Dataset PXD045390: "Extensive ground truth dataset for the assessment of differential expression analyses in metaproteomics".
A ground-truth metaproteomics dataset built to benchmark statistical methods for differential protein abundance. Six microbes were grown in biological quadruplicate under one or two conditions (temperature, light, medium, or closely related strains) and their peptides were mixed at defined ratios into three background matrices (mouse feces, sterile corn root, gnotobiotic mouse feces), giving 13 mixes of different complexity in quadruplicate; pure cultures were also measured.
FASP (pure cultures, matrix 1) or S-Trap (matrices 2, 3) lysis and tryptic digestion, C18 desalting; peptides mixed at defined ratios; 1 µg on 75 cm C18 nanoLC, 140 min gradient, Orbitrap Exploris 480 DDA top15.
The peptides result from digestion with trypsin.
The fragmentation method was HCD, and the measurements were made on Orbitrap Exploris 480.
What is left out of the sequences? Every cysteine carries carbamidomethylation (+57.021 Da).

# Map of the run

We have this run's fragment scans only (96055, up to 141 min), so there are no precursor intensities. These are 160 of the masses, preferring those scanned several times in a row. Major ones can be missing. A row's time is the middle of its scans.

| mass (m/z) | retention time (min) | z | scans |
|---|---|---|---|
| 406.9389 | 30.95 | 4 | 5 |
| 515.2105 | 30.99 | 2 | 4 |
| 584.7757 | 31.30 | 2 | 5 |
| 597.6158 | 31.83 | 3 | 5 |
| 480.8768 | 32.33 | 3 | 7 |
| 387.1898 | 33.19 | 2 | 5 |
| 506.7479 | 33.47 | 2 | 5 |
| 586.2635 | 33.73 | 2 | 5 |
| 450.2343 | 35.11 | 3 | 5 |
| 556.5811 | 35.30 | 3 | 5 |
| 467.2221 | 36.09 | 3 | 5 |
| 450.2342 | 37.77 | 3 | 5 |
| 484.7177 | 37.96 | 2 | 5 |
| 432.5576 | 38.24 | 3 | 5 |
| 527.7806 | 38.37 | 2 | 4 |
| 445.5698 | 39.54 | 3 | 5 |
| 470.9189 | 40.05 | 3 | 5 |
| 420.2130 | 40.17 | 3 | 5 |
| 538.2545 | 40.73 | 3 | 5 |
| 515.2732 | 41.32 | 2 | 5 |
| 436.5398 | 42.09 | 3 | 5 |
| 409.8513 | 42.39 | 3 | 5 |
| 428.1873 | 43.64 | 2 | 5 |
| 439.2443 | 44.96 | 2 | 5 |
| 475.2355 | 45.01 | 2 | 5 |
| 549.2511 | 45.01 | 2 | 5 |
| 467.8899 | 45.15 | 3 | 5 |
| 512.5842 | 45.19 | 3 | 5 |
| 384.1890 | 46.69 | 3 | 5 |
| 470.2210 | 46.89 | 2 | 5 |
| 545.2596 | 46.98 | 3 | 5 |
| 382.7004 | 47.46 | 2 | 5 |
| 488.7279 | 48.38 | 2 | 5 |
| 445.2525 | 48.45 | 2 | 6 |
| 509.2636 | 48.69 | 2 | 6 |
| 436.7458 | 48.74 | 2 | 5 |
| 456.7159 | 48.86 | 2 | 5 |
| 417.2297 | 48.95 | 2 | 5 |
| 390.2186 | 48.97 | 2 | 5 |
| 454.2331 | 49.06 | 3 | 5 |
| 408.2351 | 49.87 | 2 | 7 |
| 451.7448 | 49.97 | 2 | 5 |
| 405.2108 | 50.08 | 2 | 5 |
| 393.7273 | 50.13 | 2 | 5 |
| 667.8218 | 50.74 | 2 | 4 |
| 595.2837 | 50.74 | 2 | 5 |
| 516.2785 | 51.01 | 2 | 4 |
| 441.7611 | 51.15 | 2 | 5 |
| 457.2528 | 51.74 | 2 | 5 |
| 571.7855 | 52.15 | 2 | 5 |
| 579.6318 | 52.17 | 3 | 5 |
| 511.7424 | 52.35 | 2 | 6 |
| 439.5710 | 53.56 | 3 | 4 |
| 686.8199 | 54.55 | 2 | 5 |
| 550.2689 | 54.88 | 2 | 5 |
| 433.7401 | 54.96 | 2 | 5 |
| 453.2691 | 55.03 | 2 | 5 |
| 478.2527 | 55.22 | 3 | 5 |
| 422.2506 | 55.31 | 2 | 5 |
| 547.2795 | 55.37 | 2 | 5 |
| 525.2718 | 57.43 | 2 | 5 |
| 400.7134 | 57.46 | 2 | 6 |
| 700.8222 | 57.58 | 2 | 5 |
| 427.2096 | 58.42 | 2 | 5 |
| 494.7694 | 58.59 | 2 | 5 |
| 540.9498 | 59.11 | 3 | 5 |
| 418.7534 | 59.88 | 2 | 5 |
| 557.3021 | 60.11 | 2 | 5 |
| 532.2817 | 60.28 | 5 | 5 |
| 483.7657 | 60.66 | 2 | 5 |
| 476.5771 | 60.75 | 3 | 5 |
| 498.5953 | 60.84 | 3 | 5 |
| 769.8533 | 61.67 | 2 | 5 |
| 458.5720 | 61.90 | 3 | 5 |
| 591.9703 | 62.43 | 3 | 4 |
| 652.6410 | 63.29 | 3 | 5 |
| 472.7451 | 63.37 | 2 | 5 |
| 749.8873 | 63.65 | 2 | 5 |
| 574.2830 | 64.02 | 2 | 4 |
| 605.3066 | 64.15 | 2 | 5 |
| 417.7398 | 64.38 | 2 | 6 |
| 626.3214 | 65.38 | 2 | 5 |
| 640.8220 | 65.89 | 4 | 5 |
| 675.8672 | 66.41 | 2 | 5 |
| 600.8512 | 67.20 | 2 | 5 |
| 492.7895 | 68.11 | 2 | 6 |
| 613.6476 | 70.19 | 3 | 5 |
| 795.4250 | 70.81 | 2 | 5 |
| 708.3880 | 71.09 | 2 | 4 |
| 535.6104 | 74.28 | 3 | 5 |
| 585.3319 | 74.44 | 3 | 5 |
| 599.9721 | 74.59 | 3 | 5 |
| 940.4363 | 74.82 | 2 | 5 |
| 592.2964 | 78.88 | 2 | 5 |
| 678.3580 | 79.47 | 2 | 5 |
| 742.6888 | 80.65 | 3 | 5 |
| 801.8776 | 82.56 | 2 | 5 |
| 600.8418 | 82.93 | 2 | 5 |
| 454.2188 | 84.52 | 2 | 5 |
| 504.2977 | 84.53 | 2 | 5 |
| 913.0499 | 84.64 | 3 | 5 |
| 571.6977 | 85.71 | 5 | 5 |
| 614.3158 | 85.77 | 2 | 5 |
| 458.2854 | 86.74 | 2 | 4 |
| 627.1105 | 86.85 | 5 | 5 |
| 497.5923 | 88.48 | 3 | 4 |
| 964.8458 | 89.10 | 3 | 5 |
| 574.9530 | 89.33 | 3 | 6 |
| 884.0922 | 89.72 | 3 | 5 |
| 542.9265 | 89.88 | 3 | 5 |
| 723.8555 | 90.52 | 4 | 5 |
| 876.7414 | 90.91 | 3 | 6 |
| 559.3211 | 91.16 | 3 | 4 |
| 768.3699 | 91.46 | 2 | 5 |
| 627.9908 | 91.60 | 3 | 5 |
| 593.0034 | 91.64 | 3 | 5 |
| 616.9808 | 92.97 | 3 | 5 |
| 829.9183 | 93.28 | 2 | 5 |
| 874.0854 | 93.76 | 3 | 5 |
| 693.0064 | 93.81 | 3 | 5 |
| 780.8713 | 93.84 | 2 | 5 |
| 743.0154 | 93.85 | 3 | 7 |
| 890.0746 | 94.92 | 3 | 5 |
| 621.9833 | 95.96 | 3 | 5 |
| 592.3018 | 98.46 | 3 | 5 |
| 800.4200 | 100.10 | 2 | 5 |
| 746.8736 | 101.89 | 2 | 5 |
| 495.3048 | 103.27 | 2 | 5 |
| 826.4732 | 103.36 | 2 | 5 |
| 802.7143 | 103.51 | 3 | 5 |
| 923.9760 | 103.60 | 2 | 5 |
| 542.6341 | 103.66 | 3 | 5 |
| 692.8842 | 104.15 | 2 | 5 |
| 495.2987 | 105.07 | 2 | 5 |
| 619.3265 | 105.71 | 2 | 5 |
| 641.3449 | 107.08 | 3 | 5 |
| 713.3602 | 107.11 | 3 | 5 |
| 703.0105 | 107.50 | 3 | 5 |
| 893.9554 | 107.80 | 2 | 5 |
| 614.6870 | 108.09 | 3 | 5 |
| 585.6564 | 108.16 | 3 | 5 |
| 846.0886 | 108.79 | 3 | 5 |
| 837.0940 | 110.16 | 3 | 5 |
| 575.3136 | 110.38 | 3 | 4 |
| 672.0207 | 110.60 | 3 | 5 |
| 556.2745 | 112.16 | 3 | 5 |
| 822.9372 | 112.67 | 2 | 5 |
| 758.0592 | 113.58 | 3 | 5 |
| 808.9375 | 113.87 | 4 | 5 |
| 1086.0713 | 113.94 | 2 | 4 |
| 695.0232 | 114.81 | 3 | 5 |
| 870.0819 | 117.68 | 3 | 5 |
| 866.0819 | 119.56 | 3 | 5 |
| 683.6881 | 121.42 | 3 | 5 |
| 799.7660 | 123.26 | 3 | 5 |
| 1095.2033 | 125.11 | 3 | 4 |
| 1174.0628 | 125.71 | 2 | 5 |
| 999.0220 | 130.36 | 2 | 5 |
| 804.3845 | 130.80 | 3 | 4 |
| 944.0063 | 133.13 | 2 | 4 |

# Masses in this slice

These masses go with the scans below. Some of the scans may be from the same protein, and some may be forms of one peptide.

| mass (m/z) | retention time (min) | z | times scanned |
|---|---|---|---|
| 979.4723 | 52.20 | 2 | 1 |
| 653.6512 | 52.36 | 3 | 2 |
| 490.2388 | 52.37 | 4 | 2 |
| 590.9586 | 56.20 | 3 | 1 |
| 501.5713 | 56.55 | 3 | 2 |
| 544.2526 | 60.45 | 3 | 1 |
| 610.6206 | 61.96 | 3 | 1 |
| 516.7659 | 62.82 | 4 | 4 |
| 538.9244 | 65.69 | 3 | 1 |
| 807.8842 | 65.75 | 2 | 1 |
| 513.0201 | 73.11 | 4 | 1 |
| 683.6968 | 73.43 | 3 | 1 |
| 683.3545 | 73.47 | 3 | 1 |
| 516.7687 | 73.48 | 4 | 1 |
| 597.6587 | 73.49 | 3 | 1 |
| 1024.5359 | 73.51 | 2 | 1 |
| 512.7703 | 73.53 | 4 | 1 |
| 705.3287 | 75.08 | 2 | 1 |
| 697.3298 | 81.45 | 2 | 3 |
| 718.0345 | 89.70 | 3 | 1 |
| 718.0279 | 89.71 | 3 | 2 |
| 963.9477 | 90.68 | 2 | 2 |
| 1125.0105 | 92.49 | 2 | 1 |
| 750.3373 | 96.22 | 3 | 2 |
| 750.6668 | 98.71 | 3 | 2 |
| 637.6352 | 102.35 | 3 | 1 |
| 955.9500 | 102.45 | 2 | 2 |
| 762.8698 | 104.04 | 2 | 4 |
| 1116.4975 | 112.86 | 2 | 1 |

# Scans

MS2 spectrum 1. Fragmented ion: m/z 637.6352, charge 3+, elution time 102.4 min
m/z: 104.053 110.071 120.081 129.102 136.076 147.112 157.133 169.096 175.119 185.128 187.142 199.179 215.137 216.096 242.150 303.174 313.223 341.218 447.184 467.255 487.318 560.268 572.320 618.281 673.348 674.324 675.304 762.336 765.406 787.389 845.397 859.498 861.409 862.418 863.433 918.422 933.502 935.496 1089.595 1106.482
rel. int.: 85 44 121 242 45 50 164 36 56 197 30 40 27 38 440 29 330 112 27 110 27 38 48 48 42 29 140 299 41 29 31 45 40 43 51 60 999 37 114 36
Peak annotations: 175.119 y1 +R, 303.174 y3 +GA, 618.281 y6 +GEE, 675.304 y7 +G, 762.336 y8 +S, 861.409 y9 +V, 918.422 y10 +G, 1106.482 y12 +GM, 216.096 b2 +NT, 862.418 b8, 674.324 b6-H2O, 787.389 b7-H2O, 845.397 b8-NH3, 104.053 immonium M, 120.081 immonium F
Interpretation: NTDLTFIGMGVSGGEEGAR
Estimated confidence: 99%
Source protein: 6-phosphogluconate dehydrogenase, decarboxylating (gnd, Q1MFH7, Rhizobium johnstonii)
Another precursor seems to contribute: ALGVPAYDLLGGK [z=2] - 147.112 y1, 185.128 b2, 242.150 b3, 341.218 b4, 487.318 y5, 765.406 y7, 933.502 y9, 1089.595 y11

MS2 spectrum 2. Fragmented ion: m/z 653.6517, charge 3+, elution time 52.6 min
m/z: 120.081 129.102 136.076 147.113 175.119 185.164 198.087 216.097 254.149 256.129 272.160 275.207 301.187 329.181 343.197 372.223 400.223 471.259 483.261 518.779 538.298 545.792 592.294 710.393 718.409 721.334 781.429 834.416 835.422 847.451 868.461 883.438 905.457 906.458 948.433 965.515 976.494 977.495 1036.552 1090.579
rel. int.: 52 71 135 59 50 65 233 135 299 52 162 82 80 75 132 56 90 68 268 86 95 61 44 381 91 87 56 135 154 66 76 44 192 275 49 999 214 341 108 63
Peak annotations: 147.113 y1 +K, 275.207 y2 +K, 718.409 y7, 847.451 y8 +E, 948.433 b8, 129.102 y1-H2O, 272.160 y5-NH3(2+), 120.081 immonium F, 136.076 immonium Y
Interpretation: TPEKTDEFYESAGDLKK via the M+1 peak
Estimated confidence: 90%
Source protein: 6-phosphogluconate dehydrogenase, decarboxylating (gnd, Q1MFH7, Rhizobium johnstonii)

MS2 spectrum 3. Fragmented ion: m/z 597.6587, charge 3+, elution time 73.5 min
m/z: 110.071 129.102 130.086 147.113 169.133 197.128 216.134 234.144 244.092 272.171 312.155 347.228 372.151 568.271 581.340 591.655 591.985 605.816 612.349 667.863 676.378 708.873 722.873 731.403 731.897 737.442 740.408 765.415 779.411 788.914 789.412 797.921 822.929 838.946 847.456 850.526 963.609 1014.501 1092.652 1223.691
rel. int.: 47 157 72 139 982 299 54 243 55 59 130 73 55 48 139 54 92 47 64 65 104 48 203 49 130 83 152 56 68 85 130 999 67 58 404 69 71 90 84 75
Peak annotations: 147.113 y1 +K, 234.144 y2 +S, 347.228 y3 +L, 581.340 y5 +PH, 737.442 y6 +R, 850.526 y7 +L, 963.609 y8 +L, 1092.652 y9 +E, 1223.691 y10 +M, 612.349 y10(2+), 676.378 y11(2+) +Q, 740.408 y12(2+) +Q, 797.921 y13(2+) +D, 847.456 y14(2+) +V, 197.128 b2 +PV, 312.155 b3 +D, 568.271 b5 +QQ, 605.816 b10(2+), 722.873 b12(2+) +PH, 779.411 b13(2+) +L, 822.929 b14(2+) +S, 129.102 y1-H2O, 130.086 y1-NH3, 216.134 y2-H2O, 667.863 y11-NH3(2+), 731.403 y12-H2O(2+), 731.897 y12-NH3(2+), 788.914 y13-H2O(2+), 789.412 y13-NH3(2+), 838.946 y14-NH3(2+), 169.133 a2, 591.655 parent-H2O(3+), 591.985 parent-NH3(3+), 244.092 internal DQ, 372.151 internal DQQ, 110.071 immonium H
Interpretation: PVDQQMELLRPHLSK
Estimated confidence: 99%
Source protein: 6-phosphogluconate dehydrogenase, decarboxylating (gnd, Q1MFH7, Rhizobium johnstonii)

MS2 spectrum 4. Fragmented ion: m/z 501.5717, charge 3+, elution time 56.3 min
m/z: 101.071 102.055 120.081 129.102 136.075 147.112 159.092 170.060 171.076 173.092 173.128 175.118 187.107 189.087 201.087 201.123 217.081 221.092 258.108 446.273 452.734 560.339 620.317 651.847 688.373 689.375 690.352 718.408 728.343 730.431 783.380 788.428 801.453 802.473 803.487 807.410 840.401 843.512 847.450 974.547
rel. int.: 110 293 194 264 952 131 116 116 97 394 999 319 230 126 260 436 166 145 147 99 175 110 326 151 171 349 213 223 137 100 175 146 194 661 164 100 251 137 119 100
Peak annotations: 147.112 y1 +K, 560.339 y5, 718.408 y7 +SA, 847.450 y8 +E, 217.081 b2 +TD, 129.102 y1-H2O, 189.087 a2, 102.055 immonium E, 120.081 immonium F, 136.075 immonium Y
Interpretation: TDEFYESAGDLKK
Estimated confidence: 90%
Source protein: 6-phosphogluconate dehydrogenase, decarboxylating (gnd, Q1MFH7, Rhizobium johnstonii)

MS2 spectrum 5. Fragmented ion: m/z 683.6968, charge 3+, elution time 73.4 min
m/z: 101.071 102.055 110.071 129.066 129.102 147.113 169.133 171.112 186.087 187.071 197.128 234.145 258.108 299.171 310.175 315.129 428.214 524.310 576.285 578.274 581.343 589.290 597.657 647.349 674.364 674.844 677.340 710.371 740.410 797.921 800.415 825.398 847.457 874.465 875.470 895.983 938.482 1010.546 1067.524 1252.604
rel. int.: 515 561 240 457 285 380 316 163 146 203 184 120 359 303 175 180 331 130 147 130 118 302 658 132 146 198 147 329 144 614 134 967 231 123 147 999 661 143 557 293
Peak annotations: 147.113 y1 +K, 234.145 y2 +S, 581.343 y5 +PHL, 740.410 y12(2+), 797.921 y13(2+) +D, 847.457 y14(2+) +V, 895.983 y15(2+) +P, 597.657 y15(3+), 129.066 b2 +AG, 258.108 b3 +E, 129.102 y1-H2O, 101.071 a2, 102.055 immonium E, 110.071 immonium H
Interpretation: AGEPVDQQMELLRPHLSK via the M+1 peak
Estimated confidence: 90%
Source protein: 6-phosphogluconate dehydrogenase, decarboxylating (gnd, Q1MFH7, Rhizobium johnstonii)

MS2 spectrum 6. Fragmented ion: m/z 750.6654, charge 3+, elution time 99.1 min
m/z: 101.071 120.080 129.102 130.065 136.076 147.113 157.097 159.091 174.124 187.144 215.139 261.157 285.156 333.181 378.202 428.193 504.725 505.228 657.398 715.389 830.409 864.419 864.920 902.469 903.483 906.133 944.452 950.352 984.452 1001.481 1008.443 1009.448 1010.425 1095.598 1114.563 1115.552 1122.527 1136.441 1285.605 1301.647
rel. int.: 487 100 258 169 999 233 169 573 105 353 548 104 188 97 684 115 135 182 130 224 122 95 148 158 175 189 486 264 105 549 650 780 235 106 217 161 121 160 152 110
Peak annotations: 147.113 y1 +K, 715.389 y7, 830.409 y8 +D, 944.452 y9 +N, 1001.481 y10 +G, 1114.563 y11 +L, 864.419 y16(2+), 950.352 b8, 1136.441 b9 +W, 129.102 y1-H2O, 984.452 y10-NH3, 285.156 internal LGN, 428.193 internal PCVA, 120.080 immonium F, 136.076 immonium Y, 159.091 immonium W, 864.920 y16(2+) iso1
Interpretation: YN(deam)DEPCVAWLGNDGAGHFVK
Estimated confidence: 85%
Source protein: 6-phosphogluconate dehydrogenase, decarboxylating (gnd, Q1MFH7, Rhizobium johnstonii)

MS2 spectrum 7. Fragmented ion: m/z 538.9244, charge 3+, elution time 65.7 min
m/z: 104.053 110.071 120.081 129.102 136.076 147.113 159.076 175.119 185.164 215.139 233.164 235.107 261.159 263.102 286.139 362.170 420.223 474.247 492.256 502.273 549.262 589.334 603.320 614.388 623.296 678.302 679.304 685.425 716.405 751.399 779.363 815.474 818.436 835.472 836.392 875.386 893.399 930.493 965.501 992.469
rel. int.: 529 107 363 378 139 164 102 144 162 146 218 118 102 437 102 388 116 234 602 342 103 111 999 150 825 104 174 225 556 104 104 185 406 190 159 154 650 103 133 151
Peak annotations: 147.113 y1 +K, 420.223 y3 +SW, 549.262 y4 +E, 678.302 y5 +E, 779.363 y6 +T, 893.399 y8 +GG, 992.469 y9 +V, 492.256 b5, 623.296 b6 +M, 129.102 y1-H2O, 875.386 y8-H2O, 474.247 b5-H2O, 104.053 immonium M, 110.071 immonium H
Interpretation: HGPSIMVGGTEESWK
Estimated confidence: 99%
Source protein: 6-phosphogluconate dehydrogenase, decarboxylating (gnd, Q1MFH7, Rhizobium johnstonii)
Another precursor seems to contribute: FDVITGAQAR [z=2] - 175.119 y1, 263.102 b2, 362.170 b3, 502.273 y5, 603.320 y6, 716.405 y7, 815.474 y8, 930.493 y9

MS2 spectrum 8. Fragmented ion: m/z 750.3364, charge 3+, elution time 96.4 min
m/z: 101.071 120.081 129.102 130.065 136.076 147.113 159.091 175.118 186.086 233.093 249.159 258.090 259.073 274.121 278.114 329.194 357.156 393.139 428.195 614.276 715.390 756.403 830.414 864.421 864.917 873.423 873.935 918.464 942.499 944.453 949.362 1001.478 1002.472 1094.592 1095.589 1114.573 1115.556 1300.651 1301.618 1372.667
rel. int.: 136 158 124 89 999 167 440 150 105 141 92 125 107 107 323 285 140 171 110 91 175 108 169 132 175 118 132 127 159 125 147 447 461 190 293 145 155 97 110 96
Compared with scan 6, the neutral mass is about 0.99 Da lighter. Shared peaks include scan 6's y1, y7, y8, y9, y10, y11 and y16(2+). Moved by the same mass: that scan's b8 to 949.362.
Peak annotations: 147.113 y1 +K, 715.390 y7, 830.414 y8 +D, 944.453 y9 +N, 1001.478 y10 +G, 1114.573 y11 +L, 1300.651 y12 +W, 864.421 y16(2+), 278.114 b2 +YN, 393.139 b3 +D, 949.362 b8, 129.102 y1-H2O, 186.086 internal GAG, 258.090 internal PC, 428.195 internal PCVA, 614.276 internal PCVAW, 120.081 immonium F, 136.076 immonium Y, 159.091 immonium W, 864.917 y16(2+) iso1, 1002.472 y10 iso1
Interpretation: YNDEPCVAWLGNDGAGHFVK
Estimated confidence: 99%
Source protein: 6-phosphogluconate dehydrogenase, decarboxylating (gnd, Q1MFH7, Rhizobium johnstonii)

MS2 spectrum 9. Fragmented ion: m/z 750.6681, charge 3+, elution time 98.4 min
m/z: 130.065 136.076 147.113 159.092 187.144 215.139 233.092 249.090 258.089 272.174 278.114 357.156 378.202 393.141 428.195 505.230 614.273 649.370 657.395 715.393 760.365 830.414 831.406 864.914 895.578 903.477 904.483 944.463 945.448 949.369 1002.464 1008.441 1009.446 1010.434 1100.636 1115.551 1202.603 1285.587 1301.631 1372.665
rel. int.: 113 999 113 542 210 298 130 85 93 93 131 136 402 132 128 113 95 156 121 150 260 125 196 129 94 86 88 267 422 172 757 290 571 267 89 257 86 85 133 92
The same precursor as scan 6. A modification may sit on another residue here, which would move the fragments between the two sites. Recurring here: that scan's y1, y7 and y8.
Peak annotations: 147.113 y1 +K, 715.393 y7, 830.414 y8 +D, 945.448 y9 +N(deam), 1002.464 y10 +G, 1115.551 y11 +L, 1301.631 y12 +W, 1372.665 y13 +A, 864.914 y16(2+) +PCV, 278.114 b2 +YN, 393.141 b3 +D, 949.369 b8, 258.089 internal PC, 428.195 internal PCVA, 614.273 internal PCVAW, 136.076 immonium Y, 159.092 immonium W
Interpretation: YNDEPCVAWLGN(deam)DGAGHFVK
Estimated confidence: 90%
Source protein: 6-phosphogluconate dehydrogenase, decarboxylating (gnd, Q1MFH7, Rhizobium johnstonii)

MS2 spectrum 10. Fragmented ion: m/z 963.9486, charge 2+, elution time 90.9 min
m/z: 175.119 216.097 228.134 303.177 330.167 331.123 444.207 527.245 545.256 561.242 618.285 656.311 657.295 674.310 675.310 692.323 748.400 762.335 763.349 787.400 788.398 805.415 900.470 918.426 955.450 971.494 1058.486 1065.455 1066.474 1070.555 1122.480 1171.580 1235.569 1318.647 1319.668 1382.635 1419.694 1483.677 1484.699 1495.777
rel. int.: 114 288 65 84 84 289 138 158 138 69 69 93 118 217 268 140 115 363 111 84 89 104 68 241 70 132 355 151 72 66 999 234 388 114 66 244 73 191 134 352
Relative to scan 1, the neutral mass is about 16.00 Da heavier. Shared peaks include scan 1's b2, y1, y3, y6, y7, y8 and y10. Shifted by that mass: that scan's y12 to 1122.480.
Peak annotations: 175.119 y1 +R, 303.177 y3 +GA, 618.285 y6 +GEE, 675.310 y7 +G, 762.335 y8 +S, 918.426 y10 +GV, 1065.455 y11 +M(ox), 1122.480 y12 +G, 1235.569 y13 +I, 1382.635 y14 +F, 1483.677 y15 +T, 216.097 b2 +NT, 331.123 b3 +D, 444.207 b4 +L, 545.256 b5 +T, 692.323 b6 +F, 805.415 b7 +I, 1066.474 b10 +GM(ox)G, 657.295 y7-H2O, 1058.486 y12-CH4SO, 527.245 b5-H2O, 674.310 b6-H2O, 787.400 b7-H2O, 330.167 internal TDL
Interpretation: NTDLTFIGM(ox)GVSGGEEGAR
Estimated confidence: 99%
Source protein: 6-phosphogluconate dehydrogenase, decarboxylating (gnd, Q1MFH7, Rhizobium johnstonii)

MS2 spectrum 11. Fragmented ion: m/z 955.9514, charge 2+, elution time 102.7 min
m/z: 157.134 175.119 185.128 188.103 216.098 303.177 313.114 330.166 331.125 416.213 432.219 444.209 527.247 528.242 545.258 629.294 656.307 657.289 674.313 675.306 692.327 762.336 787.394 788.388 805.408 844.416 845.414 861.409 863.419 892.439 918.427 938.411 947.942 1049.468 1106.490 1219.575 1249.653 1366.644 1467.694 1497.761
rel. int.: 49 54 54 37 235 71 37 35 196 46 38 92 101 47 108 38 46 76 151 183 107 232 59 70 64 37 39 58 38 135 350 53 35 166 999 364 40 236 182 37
Same neutral mass as scan 1, in a different charge state and at about the same time. Shared peaks include scan 1's b2, y1, y3, y7, y8, y9, y10 and y12.
Peak annotations: 175.119 y1 +R, 303.177 y3 +GA, 432.219 y4 +E, 675.306 y7 +GGE, 762.336 y8 +S, 861.409 y9 +V, 918.427 y10 +G, 1049.468 y11 +M, 1106.490 y12 +G, 1219.575 y13 +I, 1366.644 y14 +F, 1467.694 y15 +T, 216.098 b2 +NT, 331.125 b3 +D, 444.209 b4 +L, 545.258 b5 +T, 692.327 b6 +F, 805.408 b7 +I, 657.289 y7-H2O, 313.114 b3-H2O, 527.247 b5-H2O, 674.313 b6-H2O, 787.394 b7-H2O, 788.388 b7-NH3, 844.416 b8-H2O, 188.103 a2, 416.213 a4, 330.166 internal TDL, 845.414 b8-H2O iso1
Interpretation: NTDLTFIGMGVSGGEEGAR
Estimated confidence: 99%
Source protein: 6-phosphogluconate dehydrogenase, decarboxylating (gnd, Q1MFH7, Rhizobium johnstonii)

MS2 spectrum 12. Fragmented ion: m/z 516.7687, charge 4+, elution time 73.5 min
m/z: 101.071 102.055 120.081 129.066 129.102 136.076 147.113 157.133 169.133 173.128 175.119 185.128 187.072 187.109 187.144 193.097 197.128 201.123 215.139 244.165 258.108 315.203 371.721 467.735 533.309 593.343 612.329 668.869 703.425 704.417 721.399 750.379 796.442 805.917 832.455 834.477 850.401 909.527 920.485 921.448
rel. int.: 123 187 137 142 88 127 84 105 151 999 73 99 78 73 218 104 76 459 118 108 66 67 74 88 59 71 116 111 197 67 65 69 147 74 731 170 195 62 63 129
Peak annotations: 147.113 y1 +K, 805.917 y13(2+), 129.066 b2 +AG, 258.108 b3 +E, 129.102 y1-H2O, 850.401 b15-H2O(2+), 101.071 a2, 102.055 immonium E
Interpretation: AGEPVDQQM(ox)ELLRPHLSK
Estimated confidence: 60%
Source protein: 6-phosphogluconate dehydrogenase, decarboxylating (gnd, Q1MFH7, Rhizobium johnstonii), if the peptide is right

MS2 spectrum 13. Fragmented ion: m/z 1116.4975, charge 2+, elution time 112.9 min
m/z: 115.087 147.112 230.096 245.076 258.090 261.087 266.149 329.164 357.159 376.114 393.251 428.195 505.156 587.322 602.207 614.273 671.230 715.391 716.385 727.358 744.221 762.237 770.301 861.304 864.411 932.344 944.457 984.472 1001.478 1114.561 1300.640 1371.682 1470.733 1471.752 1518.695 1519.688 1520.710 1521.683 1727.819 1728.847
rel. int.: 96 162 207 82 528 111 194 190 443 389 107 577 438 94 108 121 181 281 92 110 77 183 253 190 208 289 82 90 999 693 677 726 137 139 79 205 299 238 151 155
Compared with scan 8, the neutral mass is about 17.01 Da lighter. The peaks in common include that scan's y1, y7, y9, y10, y11, y12 and y16(2+). Shifted by that mass: that scan's b8 to 932.344.
Peak annotations: 147.112 y1 +K, 393.251 y3 +FV, 587.322 y5 +GH, 715.391 y7 +GA, 944.457 y9 +ND, 1001.478 y10 +G, 1114.561 y11 +L, 1300.640 y12 +W, 1371.682 y13 +A, 1470.733 y14 +V, 1727.819 y16 +PC, 864.411 y16(2+), 261.087 b2 +YN(-nh3), 376.114 b3 +D, 505.156 b4 +E, 602.207 b5 +P, 762.237 b6 +C, 861.304 b7 +V, 932.344 b8 +A, 727.358 y14-NH3(2+), 744.221 b6-H2O, 230.096 internal PC-CO, 245.076 internal DE, 258.090 internal PC, 357.159 internal PCV, 428.195 internal PCVA, 614.273 internal PCVAW
Interpretation: YN(-nh3)DEPCVAWLGNDGAGHFVK
Estimated confidence: 70%
Source protein: 6-phosphogluconate dehydrogenase, decarboxylating (gnd, Q1MFH7, Rhizobium johnstonii), if the peptide is right

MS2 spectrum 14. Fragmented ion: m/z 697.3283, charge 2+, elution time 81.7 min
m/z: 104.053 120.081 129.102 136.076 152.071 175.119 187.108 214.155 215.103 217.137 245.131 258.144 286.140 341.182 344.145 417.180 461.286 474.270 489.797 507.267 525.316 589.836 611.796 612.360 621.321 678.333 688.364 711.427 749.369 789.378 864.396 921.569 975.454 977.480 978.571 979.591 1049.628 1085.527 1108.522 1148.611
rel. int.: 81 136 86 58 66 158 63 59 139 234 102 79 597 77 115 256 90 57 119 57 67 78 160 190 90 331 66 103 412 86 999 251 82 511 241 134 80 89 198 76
Peak annotations: 175.119 y1 +R, 507.267 y4 +ANF, 678.333 y6 +GN, 749.369 y7 +A, 864.396 y8 +D, 977.480 y9 +I, 1108.522 y10 +M, 286.140 b3 +GDI, 417.180 b4 +M, 258.144 a3, 217.137 internal IM-CO, 245.131 internal IM, 104.053 immonium M, 120.081 immonium F
Interpretation: GDIMIDAGNANFR
Estimated confidence: 99%
Source protein: 6-phosphogluconate dehydrogenase, decarboxylating (gnd, Q1MFH7, Rhizobium johnstonii)

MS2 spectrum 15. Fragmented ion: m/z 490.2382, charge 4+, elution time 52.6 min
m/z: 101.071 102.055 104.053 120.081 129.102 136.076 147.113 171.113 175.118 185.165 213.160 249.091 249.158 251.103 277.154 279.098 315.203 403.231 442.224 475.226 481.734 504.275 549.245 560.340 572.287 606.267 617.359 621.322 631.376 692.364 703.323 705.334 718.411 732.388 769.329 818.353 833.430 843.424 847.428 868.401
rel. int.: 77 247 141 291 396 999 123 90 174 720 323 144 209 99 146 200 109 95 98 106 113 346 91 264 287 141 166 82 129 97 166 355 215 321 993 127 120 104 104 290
Relative to scan 4, the neutral mass is about 455.23 Da heavier. The peaks in common include that scan's y1, y5 and y7.
Peak annotations: 147.113 y1 +K, 560.340 y5, 631.376 y6 +A, 718.411 y7 +S, 129.102 y1-H2O, 171.113 a2, 102.055 immonium E, 120.081 immonium F, 136.076 immonium Y
Interpretation: TPEKTDEFYESAGDLKK
Estimated confidence: 90%
Source protein: 6-phosphogluconate dehydrogenase, decarboxylating (gnd, Q1MFH7, Rhizobium johnstonii)
Another precursor seems to contribute: YDMPCPAK [z=2] - 279.098 b2, 315.203 y3, 572.287 y5, 703.323 y6, 818.353 y7

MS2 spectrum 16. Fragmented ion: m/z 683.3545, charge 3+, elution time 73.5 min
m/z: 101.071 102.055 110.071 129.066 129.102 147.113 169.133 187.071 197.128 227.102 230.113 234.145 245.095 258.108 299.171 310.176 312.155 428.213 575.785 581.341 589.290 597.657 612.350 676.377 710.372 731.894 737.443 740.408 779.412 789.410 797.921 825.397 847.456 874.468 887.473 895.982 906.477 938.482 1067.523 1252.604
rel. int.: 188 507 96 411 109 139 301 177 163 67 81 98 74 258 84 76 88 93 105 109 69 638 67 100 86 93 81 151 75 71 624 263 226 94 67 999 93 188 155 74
Compared with scan 3, the neutral mass is about 257.09 Da heavier. The peaks in common include scan 3's y2, y5, y6, y10(2+), y11(2+), y12(2+), y13(2+) and y14(2+).
Peak annotations: 147.113 y1 +K, 234.145 y2 +S, 581.341 y5 +PHL, 737.443 y6 +R, 612.350 y10(2+), 676.377 y11(2+) +Q, 740.408 y12(2+) +Q, 797.921 y13(2+) +D, 847.456 y14(2+) +V, 895.982 y15(2+) +P, 597.657 y15(3+), 129.066 b2 +AG, 258.108 b3 +E, 129.102 y1-H2O, 731.894 y12-NH3(2+), 789.410 y13-NH3(2+), 887.473 y15-NH3(2+), 101.071 a2, 230.113 a3, 169.133 internal PV-CO, 187.071 internal GE, 197.128 internal PV, 227.102 internal EP, 312.155 internal PVD, 102.055 immonium E, 110.071 immonium H
Interpretation: AGEPVDQQMELLRPHLSK
Estimated confidence: 99%
Source protein: 6-phosphogluconate dehydrogenase, decarboxylating (gnd, Q1MFH7, Rhizobium johnstonii)
Another precursor seems to contribute: LGQEIDGETYLK [z=2] - 299.171 b3, 428.213 b4, 710.372 y6, 825.397 y7, 938.482 y8, 1067.523 y9, 1252.604 y11

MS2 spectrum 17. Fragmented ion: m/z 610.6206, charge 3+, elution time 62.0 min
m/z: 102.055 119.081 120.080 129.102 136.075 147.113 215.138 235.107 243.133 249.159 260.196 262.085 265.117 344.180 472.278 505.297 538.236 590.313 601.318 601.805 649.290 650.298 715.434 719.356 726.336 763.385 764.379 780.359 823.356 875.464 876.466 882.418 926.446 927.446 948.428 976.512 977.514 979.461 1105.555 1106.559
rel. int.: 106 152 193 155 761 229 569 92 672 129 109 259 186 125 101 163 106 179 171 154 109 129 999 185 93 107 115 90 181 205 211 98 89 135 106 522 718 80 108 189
Peak annotations: 147.113 y1 +K, 260.196 y2 +L, 590.313 y6, 719.356 y7 +E, 882.418 y8 +Y, 948.428 b8, 129.102 y1-H2O, 102.055 immonium E, 120.080 immonium F, 136.075 immonium Y
Interpretation: TPEKTDEFYESAGDLK
Estimated confidence: 90%
Source protein: 6-phosphogluconate dehydrogenase, decarboxylating (gnd, Q1MFH7, Rhizobium johnstonii)

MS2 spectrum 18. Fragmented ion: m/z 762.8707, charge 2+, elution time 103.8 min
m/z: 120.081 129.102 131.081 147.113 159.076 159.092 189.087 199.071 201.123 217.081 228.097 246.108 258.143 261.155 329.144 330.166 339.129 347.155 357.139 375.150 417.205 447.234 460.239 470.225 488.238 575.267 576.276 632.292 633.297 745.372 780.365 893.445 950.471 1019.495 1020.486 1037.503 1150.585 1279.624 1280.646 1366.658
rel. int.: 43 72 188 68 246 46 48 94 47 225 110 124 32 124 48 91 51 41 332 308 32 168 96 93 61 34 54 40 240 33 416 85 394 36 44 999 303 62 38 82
Peak annotations: 147.113 y1 +K, 261.155 y2 +N, 447.234 y3 +W, 576.276 y4 +E, 633.297 y5 +G, 780.365 y6 +F, 893.445 y7 +I, 950.471 y8 +G, 1037.503 y9 +S, 1150.585 y10 +I, 1279.624 y11 +E, 1366.658 y12 +S, 159.076 b2 +SA, 246.108 b3 +S, 375.150 b4 +E, 488.238 b5 +I, 575.267 b6 +S, 632.292 b7 +G, 745.372 b8 +I, 129.102 y1-H2O, 1019.495 y9-H2O, 228.097 b3-H2O, 357.139 b4-H2O, 470.225 b5-H2O, 131.081 a2, 347.155 a4, 460.239 a5, 189.087 internal SE-CO, 199.071 internal SE-H2O, 201.123 internal IS, 217.081 internal SE, 258.143 internal ISG, 330.166 internal SEI, 120.081 immonium F, 159.092 immonium W
Interpretation: SASEISGIFGEWNK
Estimated confidence: 99%
Source protein: 6-phosphogluconate dehydrogenase, decarboxylating (gnd, Q1MFH7, Rhizobium johnstonii)

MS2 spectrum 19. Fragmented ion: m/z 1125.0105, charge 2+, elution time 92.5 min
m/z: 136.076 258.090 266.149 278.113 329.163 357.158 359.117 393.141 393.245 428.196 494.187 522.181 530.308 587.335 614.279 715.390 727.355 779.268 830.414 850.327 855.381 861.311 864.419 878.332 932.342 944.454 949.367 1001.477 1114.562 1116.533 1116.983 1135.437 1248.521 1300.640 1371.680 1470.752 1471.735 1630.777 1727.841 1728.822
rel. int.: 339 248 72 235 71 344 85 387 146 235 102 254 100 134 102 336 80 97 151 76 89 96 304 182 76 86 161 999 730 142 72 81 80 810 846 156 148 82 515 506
Same neutral mass as scan 8, in a different charge state, but 4 min earlier. The peaks in common include that scan's b8, y7, y8, y9, y10, y11, y12 and y16(2+).
Peak annotations: 393.245 y3 +FVK, 530.308 y4 +H, 587.335 y5 +G, 715.390 y7 +GA, 830.414 y8 +D, 944.454 y9 +N, 1001.477 y10 +G, 1114.562 y11 +L, 1300.640 y12 +W, 1371.680 y13 +A, 1470.752 y14 +V, 1630.777 y15 +C, 1727.841 y16 +P, 864.419 y16(2+), 278.113 b2 +YN, 393.141 b3 +D, 522.181 b4 +E, 779.268 b6 +PC, 878.332 b7 +V, 949.367 b8 +A, 1135.437 b9 +W, 1248.521 b10 +L, 727.355 y14-NH3(2+), 861.311 b7-NH3, 932.342 b8-NH3, 494.187 a4, 258.090 internal PC, 357.158 internal PCV, 359.117 internal NDE, 428.196 internal PCVA, 614.279 internal PCVAW, 136.076 immonium Y
Interpretation: YNDEPCVAWLGNDGAGHFVK
Estimated confidence: 99%
Source protein: 6-phosphogluconate dehydrogenase, decarboxylating (gnd, Q1MFH7, Rhizobium johnstonii)

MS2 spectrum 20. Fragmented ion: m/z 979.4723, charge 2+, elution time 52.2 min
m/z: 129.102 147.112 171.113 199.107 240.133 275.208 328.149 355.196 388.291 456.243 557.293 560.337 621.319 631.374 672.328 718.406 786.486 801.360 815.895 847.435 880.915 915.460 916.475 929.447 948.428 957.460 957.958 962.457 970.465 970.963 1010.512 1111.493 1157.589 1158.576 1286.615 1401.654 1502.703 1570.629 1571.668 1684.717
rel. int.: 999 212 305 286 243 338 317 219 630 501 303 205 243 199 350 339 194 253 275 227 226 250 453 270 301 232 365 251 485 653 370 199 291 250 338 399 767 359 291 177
The same neutral mass as scan 15, at another charge and at about the same time. Shared peaks include that scan's y1, y5, y6 and y7.
Peak annotations: 147.112 y1 +K, 275.208 y2 +K, 388.291 y3 +L, 560.337 y5 +GD, 631.374 y6 +A, 718.406 y7 +S, 847.435 y8 +E, 1010.512 y9 +Y, 1157.589 y10 +F, 1286.615 y11 +E, 1401.654 y12 +D, 1502.703 y13 +T, 815.895 y14(2+) +K, 199.107 b2 +TP, 328.149 b3 +E, 456.243 b4 +K, 557.293 b5 +T, 672.328 b6 +D, 801.360 b7 +E, 948.428 b8 +F, 1111.493 b9 +Y, 1570.629 b14, 129.102 y1-H2O, 171.113 a2, 970.465 parent-H2O(2+), 970.963 parent-NH3(2+), 355.196 internal PEK
Interpretation: TPEKTDEFYESAGDLKK
Estimated confidence: 99%
Source protein: 6-phosphogluconate dehydrogenase, decarboxylating (gnd, Q1MFH7, Rhizobium johnstonii)

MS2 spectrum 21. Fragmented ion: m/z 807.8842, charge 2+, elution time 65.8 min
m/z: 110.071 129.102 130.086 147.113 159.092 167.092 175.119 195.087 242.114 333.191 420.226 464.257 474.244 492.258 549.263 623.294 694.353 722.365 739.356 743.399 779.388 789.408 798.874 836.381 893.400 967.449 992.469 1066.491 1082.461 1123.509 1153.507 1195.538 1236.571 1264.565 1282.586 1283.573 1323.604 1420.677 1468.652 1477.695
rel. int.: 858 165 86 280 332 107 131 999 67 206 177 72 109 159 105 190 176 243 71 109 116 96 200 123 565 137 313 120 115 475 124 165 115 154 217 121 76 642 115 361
The same neutral mass as scan 7, at another charge and at about the same time. The peaks in common include scan 7's b5, b6, y1, y3, y4, y8 and y9.
Peak annotations: 147.113 y1 +K, 333.191 y2 +W, 420.226 y3 +S, 549.263 y4 +E, 836.381 y7 +GTE, 893.400 y8 +G, 992.469 y9 +V, 1123.509 y10 +M, 1236.571 y11 +I, 1323.604 y12 +S, 1420.677 y13 +P, 1477.695 y14 +G, 739.356 y14(2+), 195.087 b2 +HG, 492.258 b5 +PSI, 623.294 b6 +M, 722.365 b7 +V, 779.388 b8 +G, 1066.491 b11 +GTE, 1195.538 b12 +E, 1282.586 b13 +S, 1468.652 b14 +W, 129.102 y1-H2O, 130.086 y1-NH3, 474.244 b5-H2O, 1264.565 b13-H2O, 167.092 a2, 798.874 parent-H2O(2+), 242.114 internal GPS, 110.071 immonium H, 159.092 immonium W
Interpretation: HGPSIMVGGTEESWK
Estimated confidence: 99%
Source protein: 6-phosphogluconate dehydrogenase, decarboxylating (gnd, Q1MFH7, Rhizobium johnstonii)

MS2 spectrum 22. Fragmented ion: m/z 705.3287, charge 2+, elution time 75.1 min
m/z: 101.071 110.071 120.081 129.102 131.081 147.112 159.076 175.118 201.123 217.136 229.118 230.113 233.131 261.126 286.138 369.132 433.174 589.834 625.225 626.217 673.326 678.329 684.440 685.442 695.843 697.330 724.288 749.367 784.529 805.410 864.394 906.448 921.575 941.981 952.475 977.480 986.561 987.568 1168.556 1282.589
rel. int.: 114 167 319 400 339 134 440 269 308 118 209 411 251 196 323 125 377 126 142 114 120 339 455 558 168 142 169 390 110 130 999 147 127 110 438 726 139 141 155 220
Against scan 14, the neutral mass is about 16.00 Da heavier. The peaks in common include that scan's b3, y1, y6, y7, y8 and y9. Shifted by that mass: that scan's b4 to 433.174.
Peak annotations: 175.118 y1 +R, 678.329 y6, 749.367 y7 +A, 864.394 y8 +D, 977.480 y9 +I, 286.138 b3 +GDI, 433.174 b4 +M(ox), 673.326 parent-CH4SO(2+), 120.081 immonium F
Interpretation: GDIM(ox)IDAGNANFR
Estimated confidence: 99%
Source protein: 6-phosphogluconate dehydrogenase, decarboxylating (gnd, Q1MFH7, Rhizobium johnstonii)

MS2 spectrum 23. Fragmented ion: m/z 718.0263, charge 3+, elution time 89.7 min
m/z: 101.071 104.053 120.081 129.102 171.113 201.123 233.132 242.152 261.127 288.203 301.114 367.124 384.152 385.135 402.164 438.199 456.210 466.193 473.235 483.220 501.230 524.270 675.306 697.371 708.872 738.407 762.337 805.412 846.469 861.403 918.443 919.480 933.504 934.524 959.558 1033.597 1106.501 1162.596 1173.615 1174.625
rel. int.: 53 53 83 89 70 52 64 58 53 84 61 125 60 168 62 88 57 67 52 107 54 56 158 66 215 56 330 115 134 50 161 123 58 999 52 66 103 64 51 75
Compared with scan 11, the neutral mass is about 241.17 Da heavier. The peaks in common include scan 11's y7, y8, y9 and y12. Shifted by that mass: scan 11's b6 to 933.504 (b8 here).
Peak annotations: 675.306 y7, 762.337 y8 +S, 861.403 y9 +V, 1106.501 y12 +GMG, 933.504 b8, 104.053 immonium M, 120.081 immonium F
Interpretation: LKNTDLTFIGMGVSGGEEGAR
Estimated confidence: 90%
Source protein: 6-phosphogluconate dehydrogenase, decarboxylating (gnd, Q1MFH7, Rhizobium johnstonii)

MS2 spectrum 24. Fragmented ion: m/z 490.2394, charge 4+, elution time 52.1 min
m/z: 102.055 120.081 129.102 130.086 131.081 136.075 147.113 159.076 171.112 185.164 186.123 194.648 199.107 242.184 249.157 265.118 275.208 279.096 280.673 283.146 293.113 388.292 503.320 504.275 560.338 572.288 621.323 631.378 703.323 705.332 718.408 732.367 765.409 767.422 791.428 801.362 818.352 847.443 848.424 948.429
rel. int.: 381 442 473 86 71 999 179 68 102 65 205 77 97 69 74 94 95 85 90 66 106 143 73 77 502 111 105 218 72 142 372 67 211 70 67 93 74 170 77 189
Same neutral mass as scan 20, at another charge and at about the same time. The peaks in common include that scan's b8, y1, y2, y3, y5, y6, y7 and y8.
Peak annotations: 147.113 y1 +K, 275.208 y2 +K, 388.292 y3 +L, 194.648 y3(2+), 503.320 y4 +D, 560.338 y5 +G, 280.673 y5(2+), 631.378 y6 +A, 718.408 y7 +S, 847.443 y8 +E, 199.107 b2 +TP, 801.362 b7, 948.429 b8 +F, 129.102 y1-H2O, 130.086 y1-NH3, 171.112 a2, 131.081 internal SA-CO, 159.076 internal SA, 242.184 internal LK, 265.118 internal YE-CO, 293.113 internal YE, 102.055 immonium E, 120.081 immonium F, 136.075 immonium Y
Interpretation: TPEKTDEFYESAGDLKK
Estimated confidence: 99%
Source protein: 6-phosphogluconate dehydrogenase, decarboxylating (gnd, Q1MFH7, Rhizobium johnstonii)

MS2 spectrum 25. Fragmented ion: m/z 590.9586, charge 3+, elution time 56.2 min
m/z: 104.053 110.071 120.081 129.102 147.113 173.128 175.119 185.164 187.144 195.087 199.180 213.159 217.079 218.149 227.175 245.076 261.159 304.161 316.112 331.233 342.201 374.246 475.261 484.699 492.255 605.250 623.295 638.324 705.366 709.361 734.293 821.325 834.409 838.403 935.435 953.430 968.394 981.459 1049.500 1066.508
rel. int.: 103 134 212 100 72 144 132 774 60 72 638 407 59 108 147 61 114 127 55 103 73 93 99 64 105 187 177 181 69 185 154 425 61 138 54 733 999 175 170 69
Against scan 21, this peptide measures about 156.10 Da heavier. Shared peaks include scan 21's b2, b5 and b6. Shifted by that mass: scan 21's y4 to 705.366 (y5 here), y8 to 1049.500 (y9 here).
Peak annotations: 175.119 y1 +R, 705.366 y5, 834.409 y6 +E, 1049.500 y9 +GGT, 195.087 b2 +HG, 492.255 b5 +PSI, 623.295 b6 +M, 104.053 immonium M, 110.071 immonium H
Interpretation: HGPSIMVGGTEESWKR
Estimated confidence: 90%
Source protein: 6-phosphogluconate dehydrogenase, decarboxylating (gnd, Q1MFH7, Rhizobium johnstonii)
Another precursor seems to contribute: LIDEAYTQAR [z=2] - 227.175 b2, 342.201 b3, 475.261 y4, 638.324 y5, 709.361 y6, 838.403 y7, 953.430 y8, 1066.508 y9

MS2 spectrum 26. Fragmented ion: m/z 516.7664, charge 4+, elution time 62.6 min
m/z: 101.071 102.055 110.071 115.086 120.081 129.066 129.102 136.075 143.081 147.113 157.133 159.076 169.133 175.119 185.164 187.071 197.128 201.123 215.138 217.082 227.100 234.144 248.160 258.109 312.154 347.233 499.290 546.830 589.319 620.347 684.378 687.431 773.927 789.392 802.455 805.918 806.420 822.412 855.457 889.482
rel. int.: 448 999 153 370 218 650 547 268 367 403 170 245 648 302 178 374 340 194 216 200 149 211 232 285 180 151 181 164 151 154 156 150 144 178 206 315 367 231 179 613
Compared with scan 16, this peptide measures about 15.99 Da heavier. The peaks in common include that scan's b2, b3, y1 and y2. Shifted by that mass, divided by the ion's charge: scan 16's y10(2+) to 620.347, y11(2+) to 684.378, y13(2+) to 805.918, y14(2+) to 855.457.
Peak annotations: 147.113 y1 +K, 234.144 y2 +S, 347.233 y3 +L, 546.830 y9(2+), 620.347 y10(2+) +M(ox), 684.378 y11(2+) +Q, 805.918 y13(2+) +DQ, 855.457 y14(2+) +V, 129.066 b2 +AG, 258.109 b3 +E, 129.102 y1-H2O, 101.071 a2, 312.154 internal PVD, 102.055 immonium E, 110.071 immonium H, 806.420 y13(2+) iso1
Interpretation: AGEPVDQQM(ox)ELLRPHLSK
Estimated confidence: 99%
Source protein: 6-phosphogluconate dehydrogenase, decarboxylating (gnd, Q1MFH7, Rhizobium johnstonii)

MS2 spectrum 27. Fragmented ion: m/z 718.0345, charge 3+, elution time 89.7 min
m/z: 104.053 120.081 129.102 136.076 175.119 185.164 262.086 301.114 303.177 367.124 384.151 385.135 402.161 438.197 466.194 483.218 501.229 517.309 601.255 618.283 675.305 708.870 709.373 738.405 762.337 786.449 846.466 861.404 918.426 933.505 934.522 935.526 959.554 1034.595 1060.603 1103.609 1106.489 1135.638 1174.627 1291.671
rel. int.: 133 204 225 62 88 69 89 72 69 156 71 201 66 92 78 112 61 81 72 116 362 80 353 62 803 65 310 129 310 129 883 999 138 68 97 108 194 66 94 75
Same precursor as scan 23 and at about the same time. The peaks in common include that scan's b8, y7, y8, y9 and y12.
Peak annotations: 175.119 y1 +R, 303.177 y3 +GA, 618.283 y6 +GEE, 675.305 y7 +G, 762.337 y8 +S, 861.404 y9 +V, 918.426 y10 +G, 1106.489 y12 +GM, 933.505 b8, 1103.609 b10 +IG, 1291.671 b12 +MG, 601.255 y6-NH3, 104.053 immonium M, 120.081 immonium F
Interpretation: LKNTDLTFIGMGVSGGEEGAR
Estimated confidence: 90%
Source protein: 6-phosphogluconate dehydrogenase, decarboxylating (gnd, Q1MFH7, Rhizobium johnstonii)
Another precursor seems to contribute: M(ox)DNTISELAASIR [z=2] - 517.309 y5, 846.466 y8, 959.554 y9, 1060.603 y10

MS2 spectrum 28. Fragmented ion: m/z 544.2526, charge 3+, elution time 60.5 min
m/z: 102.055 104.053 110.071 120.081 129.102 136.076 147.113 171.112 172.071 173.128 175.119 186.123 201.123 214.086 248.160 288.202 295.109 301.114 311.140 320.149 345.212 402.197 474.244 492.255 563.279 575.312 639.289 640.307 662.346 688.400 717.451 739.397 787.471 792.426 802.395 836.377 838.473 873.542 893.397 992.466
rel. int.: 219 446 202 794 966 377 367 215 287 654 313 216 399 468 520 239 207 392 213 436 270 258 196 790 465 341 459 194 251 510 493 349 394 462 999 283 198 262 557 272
Compared with scan 21, this peptide measures about 15.98 Da heavier. Shared peaks include that scan's b5, y1, y7, y8 and y9. Moved by the same mass: that scan's b6 to 639.289.
Peak annotations: 147.113 y1 +K, 836.377 y7, 893.397 y8 +G, 992.466 y9 +V, 492.255 b5, 639.289 b6 +M(ox), 320.149 b6(2+), 129.102 y1-H2O, 474.244 b5-H2O, 311.140 b6-H2O(2+), 102.055 immonium E, 104.053 immonium M, 110.071 immonium H
Interpretation: HGPSIM(ox)VGGTEESWK
Estimated confidence: 90%
Source protein: 6-phosphogluconate dehydrogenase, decarboxylating (gnd, Q1MFH7, Rhizobium johnstonii)

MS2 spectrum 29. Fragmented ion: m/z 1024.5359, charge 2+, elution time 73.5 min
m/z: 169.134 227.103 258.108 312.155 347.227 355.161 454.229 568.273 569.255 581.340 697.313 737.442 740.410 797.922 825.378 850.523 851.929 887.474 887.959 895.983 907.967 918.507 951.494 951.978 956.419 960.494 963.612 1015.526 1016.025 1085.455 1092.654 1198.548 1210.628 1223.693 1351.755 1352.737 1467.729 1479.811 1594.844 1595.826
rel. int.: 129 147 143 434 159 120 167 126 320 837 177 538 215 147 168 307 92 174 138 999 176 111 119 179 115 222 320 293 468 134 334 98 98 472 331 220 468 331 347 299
The same neutral mass as scan 16, at another charge and at about the same time. Shared peaks include that scan's b3, y5, y6, y12(2+), y13(2+) and y15(2+).
Peak annotations: 347.227 y3 +LSK, 581.340 y5 +PH, 737.442 y6 +R, 850.523 y7 +L, 963.612 y8 +L, 1092.654 y9 +E, 1223.693 y10 +M, 1351.755 y11 +Q, 1479.811 y12 +Q, 740.410 y12(2+), 1594.844 y13 +D, 797.922 y13(2+), 895.983 y15(2+) +PV, 960.494 y16(2+) +E, 258.108 b3 +AGE, 355.161 b4 +P, 454.229 b5 +V, 569.255 b6 +D, 697.313 b7 +Q, 825.378 b8 +Q, 956.419 b9 +M, 1085.455 b10 +E, 1198.548 b11 +L, 1467.729 b13 +LR, 907.967 b16(2+) +PHL, 887.474 y15-NH3(2+), 1015.526 parent-H2O(2+), 1016.025 parent-NH3(2+), 227.103 internal EP, 312.155 internal PVD, 568.273 internal PVDQQ
Interpretation: AGEPVDQQMELLRPHLSK
Estimated confidence: 99%
Source protein: 6-phosphogluconate dehydrogenase, decarboxylating (gnd, Q1MFH7, Rhizobium johnstonii)

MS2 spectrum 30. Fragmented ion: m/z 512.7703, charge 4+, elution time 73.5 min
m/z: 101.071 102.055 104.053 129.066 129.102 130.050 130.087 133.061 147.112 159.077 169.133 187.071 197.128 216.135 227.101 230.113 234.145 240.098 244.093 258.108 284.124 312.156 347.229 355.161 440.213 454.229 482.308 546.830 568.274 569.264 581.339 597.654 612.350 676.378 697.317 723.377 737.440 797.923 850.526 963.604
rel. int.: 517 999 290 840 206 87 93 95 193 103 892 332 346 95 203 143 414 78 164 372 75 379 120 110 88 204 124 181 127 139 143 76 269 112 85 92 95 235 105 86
The same neutral mass as scan 29, at another charge and at about the same time. Shared peaks include that scan's b5, b7, y3, y5, y6, y7, y8 and y13(2+).
Peak annotations: 147.112 y1 +K, 234.145 y2 +S, 347.229 y3 +L, 581.339 y5 +PH, 737.440 y6 +R, 850.526 y7 +L, 963.604 y8 +L, 482.308 y8(2+), 546.830 y9(2+) +E, 612.350 y10(2+) +M, 676.378 y11(2+) +Q, 797.923 y13(2+) +DQ, 597.654 y15(3+) +PV, 129.066 b2 +AG, 258.108 b3 +E, 355.161 b4 +P, 454.229 b5 +V, 697.317 b7 +DQ, 129.102 y1-H2O, 130.087 y1-NH3, 216.135 y2-H2O, 240.098 b3-H2O, 101.071 a2, 230.113 a3, 159.077 internal GE-CO, 169.133 internal PV-CO, 187.071 internal GE, 197.128 internal PV, 227.101 internal EP, 244.093 internal DQ, 284.124 internal GEP, 312.156 internal PVD, 440.213 internal PVDQ, 568.274 internal PVDQQ, 102.055 immonium E, 104.053 immonium M
Interpretation: AGEPVDQQMELLRPHLSK
Estimated confidence: 99%
Source protein: 6-phosphogluconate dehydrogenase, decarboxylating (gnd, Q1MFH7, Rhizobium johnstonii)

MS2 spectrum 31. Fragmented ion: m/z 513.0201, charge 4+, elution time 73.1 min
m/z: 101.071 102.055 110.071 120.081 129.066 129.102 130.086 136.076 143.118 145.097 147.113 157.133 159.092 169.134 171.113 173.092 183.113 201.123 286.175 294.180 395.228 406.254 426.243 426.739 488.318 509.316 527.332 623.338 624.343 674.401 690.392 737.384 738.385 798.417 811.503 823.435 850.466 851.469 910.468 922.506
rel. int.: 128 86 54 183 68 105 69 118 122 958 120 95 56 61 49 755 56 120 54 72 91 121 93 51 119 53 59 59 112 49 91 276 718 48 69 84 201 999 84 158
Peak annotations: 147.113 y1 +K, 129.066 b2 +AG, 129.102 y1-H2O, 130.086 y1-NH3, 101.071 a2, 102.055 immonium E, 110.071 immonium H
Interpretation: AGEPVDQQMELLRPHLSK via the M+1 peak
Estimated confidence: 35%
Source protein: 6-phosphogluconate dehydrogenase, decarboxylating (gnd, Q1MFH7, Rhizobium johnstonii), if the peptide is right

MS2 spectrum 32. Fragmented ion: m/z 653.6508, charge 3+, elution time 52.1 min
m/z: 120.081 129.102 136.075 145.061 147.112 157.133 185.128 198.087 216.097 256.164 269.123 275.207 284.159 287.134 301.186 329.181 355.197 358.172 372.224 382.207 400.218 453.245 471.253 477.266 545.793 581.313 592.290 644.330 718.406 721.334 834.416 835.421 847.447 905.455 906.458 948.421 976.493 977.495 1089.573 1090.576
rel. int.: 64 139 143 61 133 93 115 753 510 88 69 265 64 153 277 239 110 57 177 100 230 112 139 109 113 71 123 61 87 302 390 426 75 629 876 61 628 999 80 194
Peak annotations: 147.112 y1 +K, 275.207 y2 +K, 718.406 y7, 847.447 y8 +E, 948.421 b8, 129.102 y1-H2O, 120.081 immonium F, 136.075 immonium Y
Interpretation: TPEKTDEFYESAGDLKK via the M+1 peak
Estimated confidence: 90%
Source protein: 6-phosphogluconate dehydrogenase, decarboxylating (gnd, Q1MFH7, Rhizobium johnstonii)

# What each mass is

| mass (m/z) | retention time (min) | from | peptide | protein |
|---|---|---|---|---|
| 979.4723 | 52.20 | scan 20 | TPEKTDEFYESAGDLKK | gnd |
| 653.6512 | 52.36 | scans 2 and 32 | TPEKTDEFYESAGDLKK via the M+1 peak | gnd |
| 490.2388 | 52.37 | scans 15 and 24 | TPEKTDEFYESAGDLKK | gnd |
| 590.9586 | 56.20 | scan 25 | HGPSIMVGGTEESWKR | gnd |
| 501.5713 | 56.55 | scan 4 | TDEFYESAGDLKK | gnd |
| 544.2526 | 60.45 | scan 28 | HGPSIM(ox)VGGTEESWK | gnd |
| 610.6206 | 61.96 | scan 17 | TPEKTDEFYESAGDLK | gnd |
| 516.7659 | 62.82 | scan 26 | AGEPVDQQM(ox)ELLRPHLSK | gnd |
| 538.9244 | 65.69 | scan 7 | HGPSIMVGGTEESWK | gnd |
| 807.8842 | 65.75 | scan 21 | HGPSIMVGGTEESWK | gnd |
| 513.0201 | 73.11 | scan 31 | AGEPVDQQMELLRPHLSK via the M+1 peak (only a guess) | gnd, if the peptide is right |
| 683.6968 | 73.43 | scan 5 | AGEPVDQQMELLRPHLSK via the M+1 peak | gnd |
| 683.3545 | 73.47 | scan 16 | AGEPVDQQMELLRPHLSK | gnd |
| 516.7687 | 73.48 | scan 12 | AGEPVDQQM(ox)ELLRPHLSK (uncertain) | gnd, if the peptide is right |
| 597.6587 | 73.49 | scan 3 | PVDQQMELLRPHLSK | gnd |
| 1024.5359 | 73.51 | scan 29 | AGEPVDQQMELLRPHLSK | gnd |
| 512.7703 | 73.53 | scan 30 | AGEPVDQQMELLRPHLSK | gnd |
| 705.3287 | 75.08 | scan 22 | GDIM(ox)IDAGNANFR | gnd |
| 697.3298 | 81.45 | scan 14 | GDIMIDAGNANFR | gnd |
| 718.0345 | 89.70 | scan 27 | LKNTDLTFIGMGVSGGEEGAR | gnd |
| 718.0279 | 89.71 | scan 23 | LKNTDLTFIGMGVSGGEEGAR | gnd |
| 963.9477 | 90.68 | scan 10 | NTDLTFIGM(ox)GVSGGEEGAR | gnd |
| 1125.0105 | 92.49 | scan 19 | YNDEPCVAWLGNDGAGHFVK | gnd |
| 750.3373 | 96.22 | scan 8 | YNDEPCVAWLGNDGAGHFVK | gnd |
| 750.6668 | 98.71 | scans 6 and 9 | YNDEPCVAWLGN(deam)DGAGHFVK | gnd |
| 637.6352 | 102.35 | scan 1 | NTDLTFIGMGVSGGEEGAR | gnd |
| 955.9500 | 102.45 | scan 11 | NTDLTFIGMGVSGGEEGAR | gnd |
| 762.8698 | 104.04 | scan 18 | SASEISGIFGEWNK | gnd |
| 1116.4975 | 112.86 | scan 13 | YN(-nh3)DEPCVAWLGNDGAGHFVK (uncertain) | gnd, if the peptide is right |

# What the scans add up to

- Scans 1, 2, 3, 4, 5, 6, 7, 8, 9, 10, 11, 14, 15, 16, 17, 18, 19, 20, 21, 22, 23, 24, 25, 26, 27, 28, 29, 30 and 32: 12 peptides of 6-phosphogluconate dehydrogenase, decarboxylating (gnd, Q1MFH7, Rhizobium johnstonii). These scans cover residues 42-58, 85-115, 124-160, 172-191 and 219-232 of its 483 residues. Scans 12, 13 and 31 may belong here too.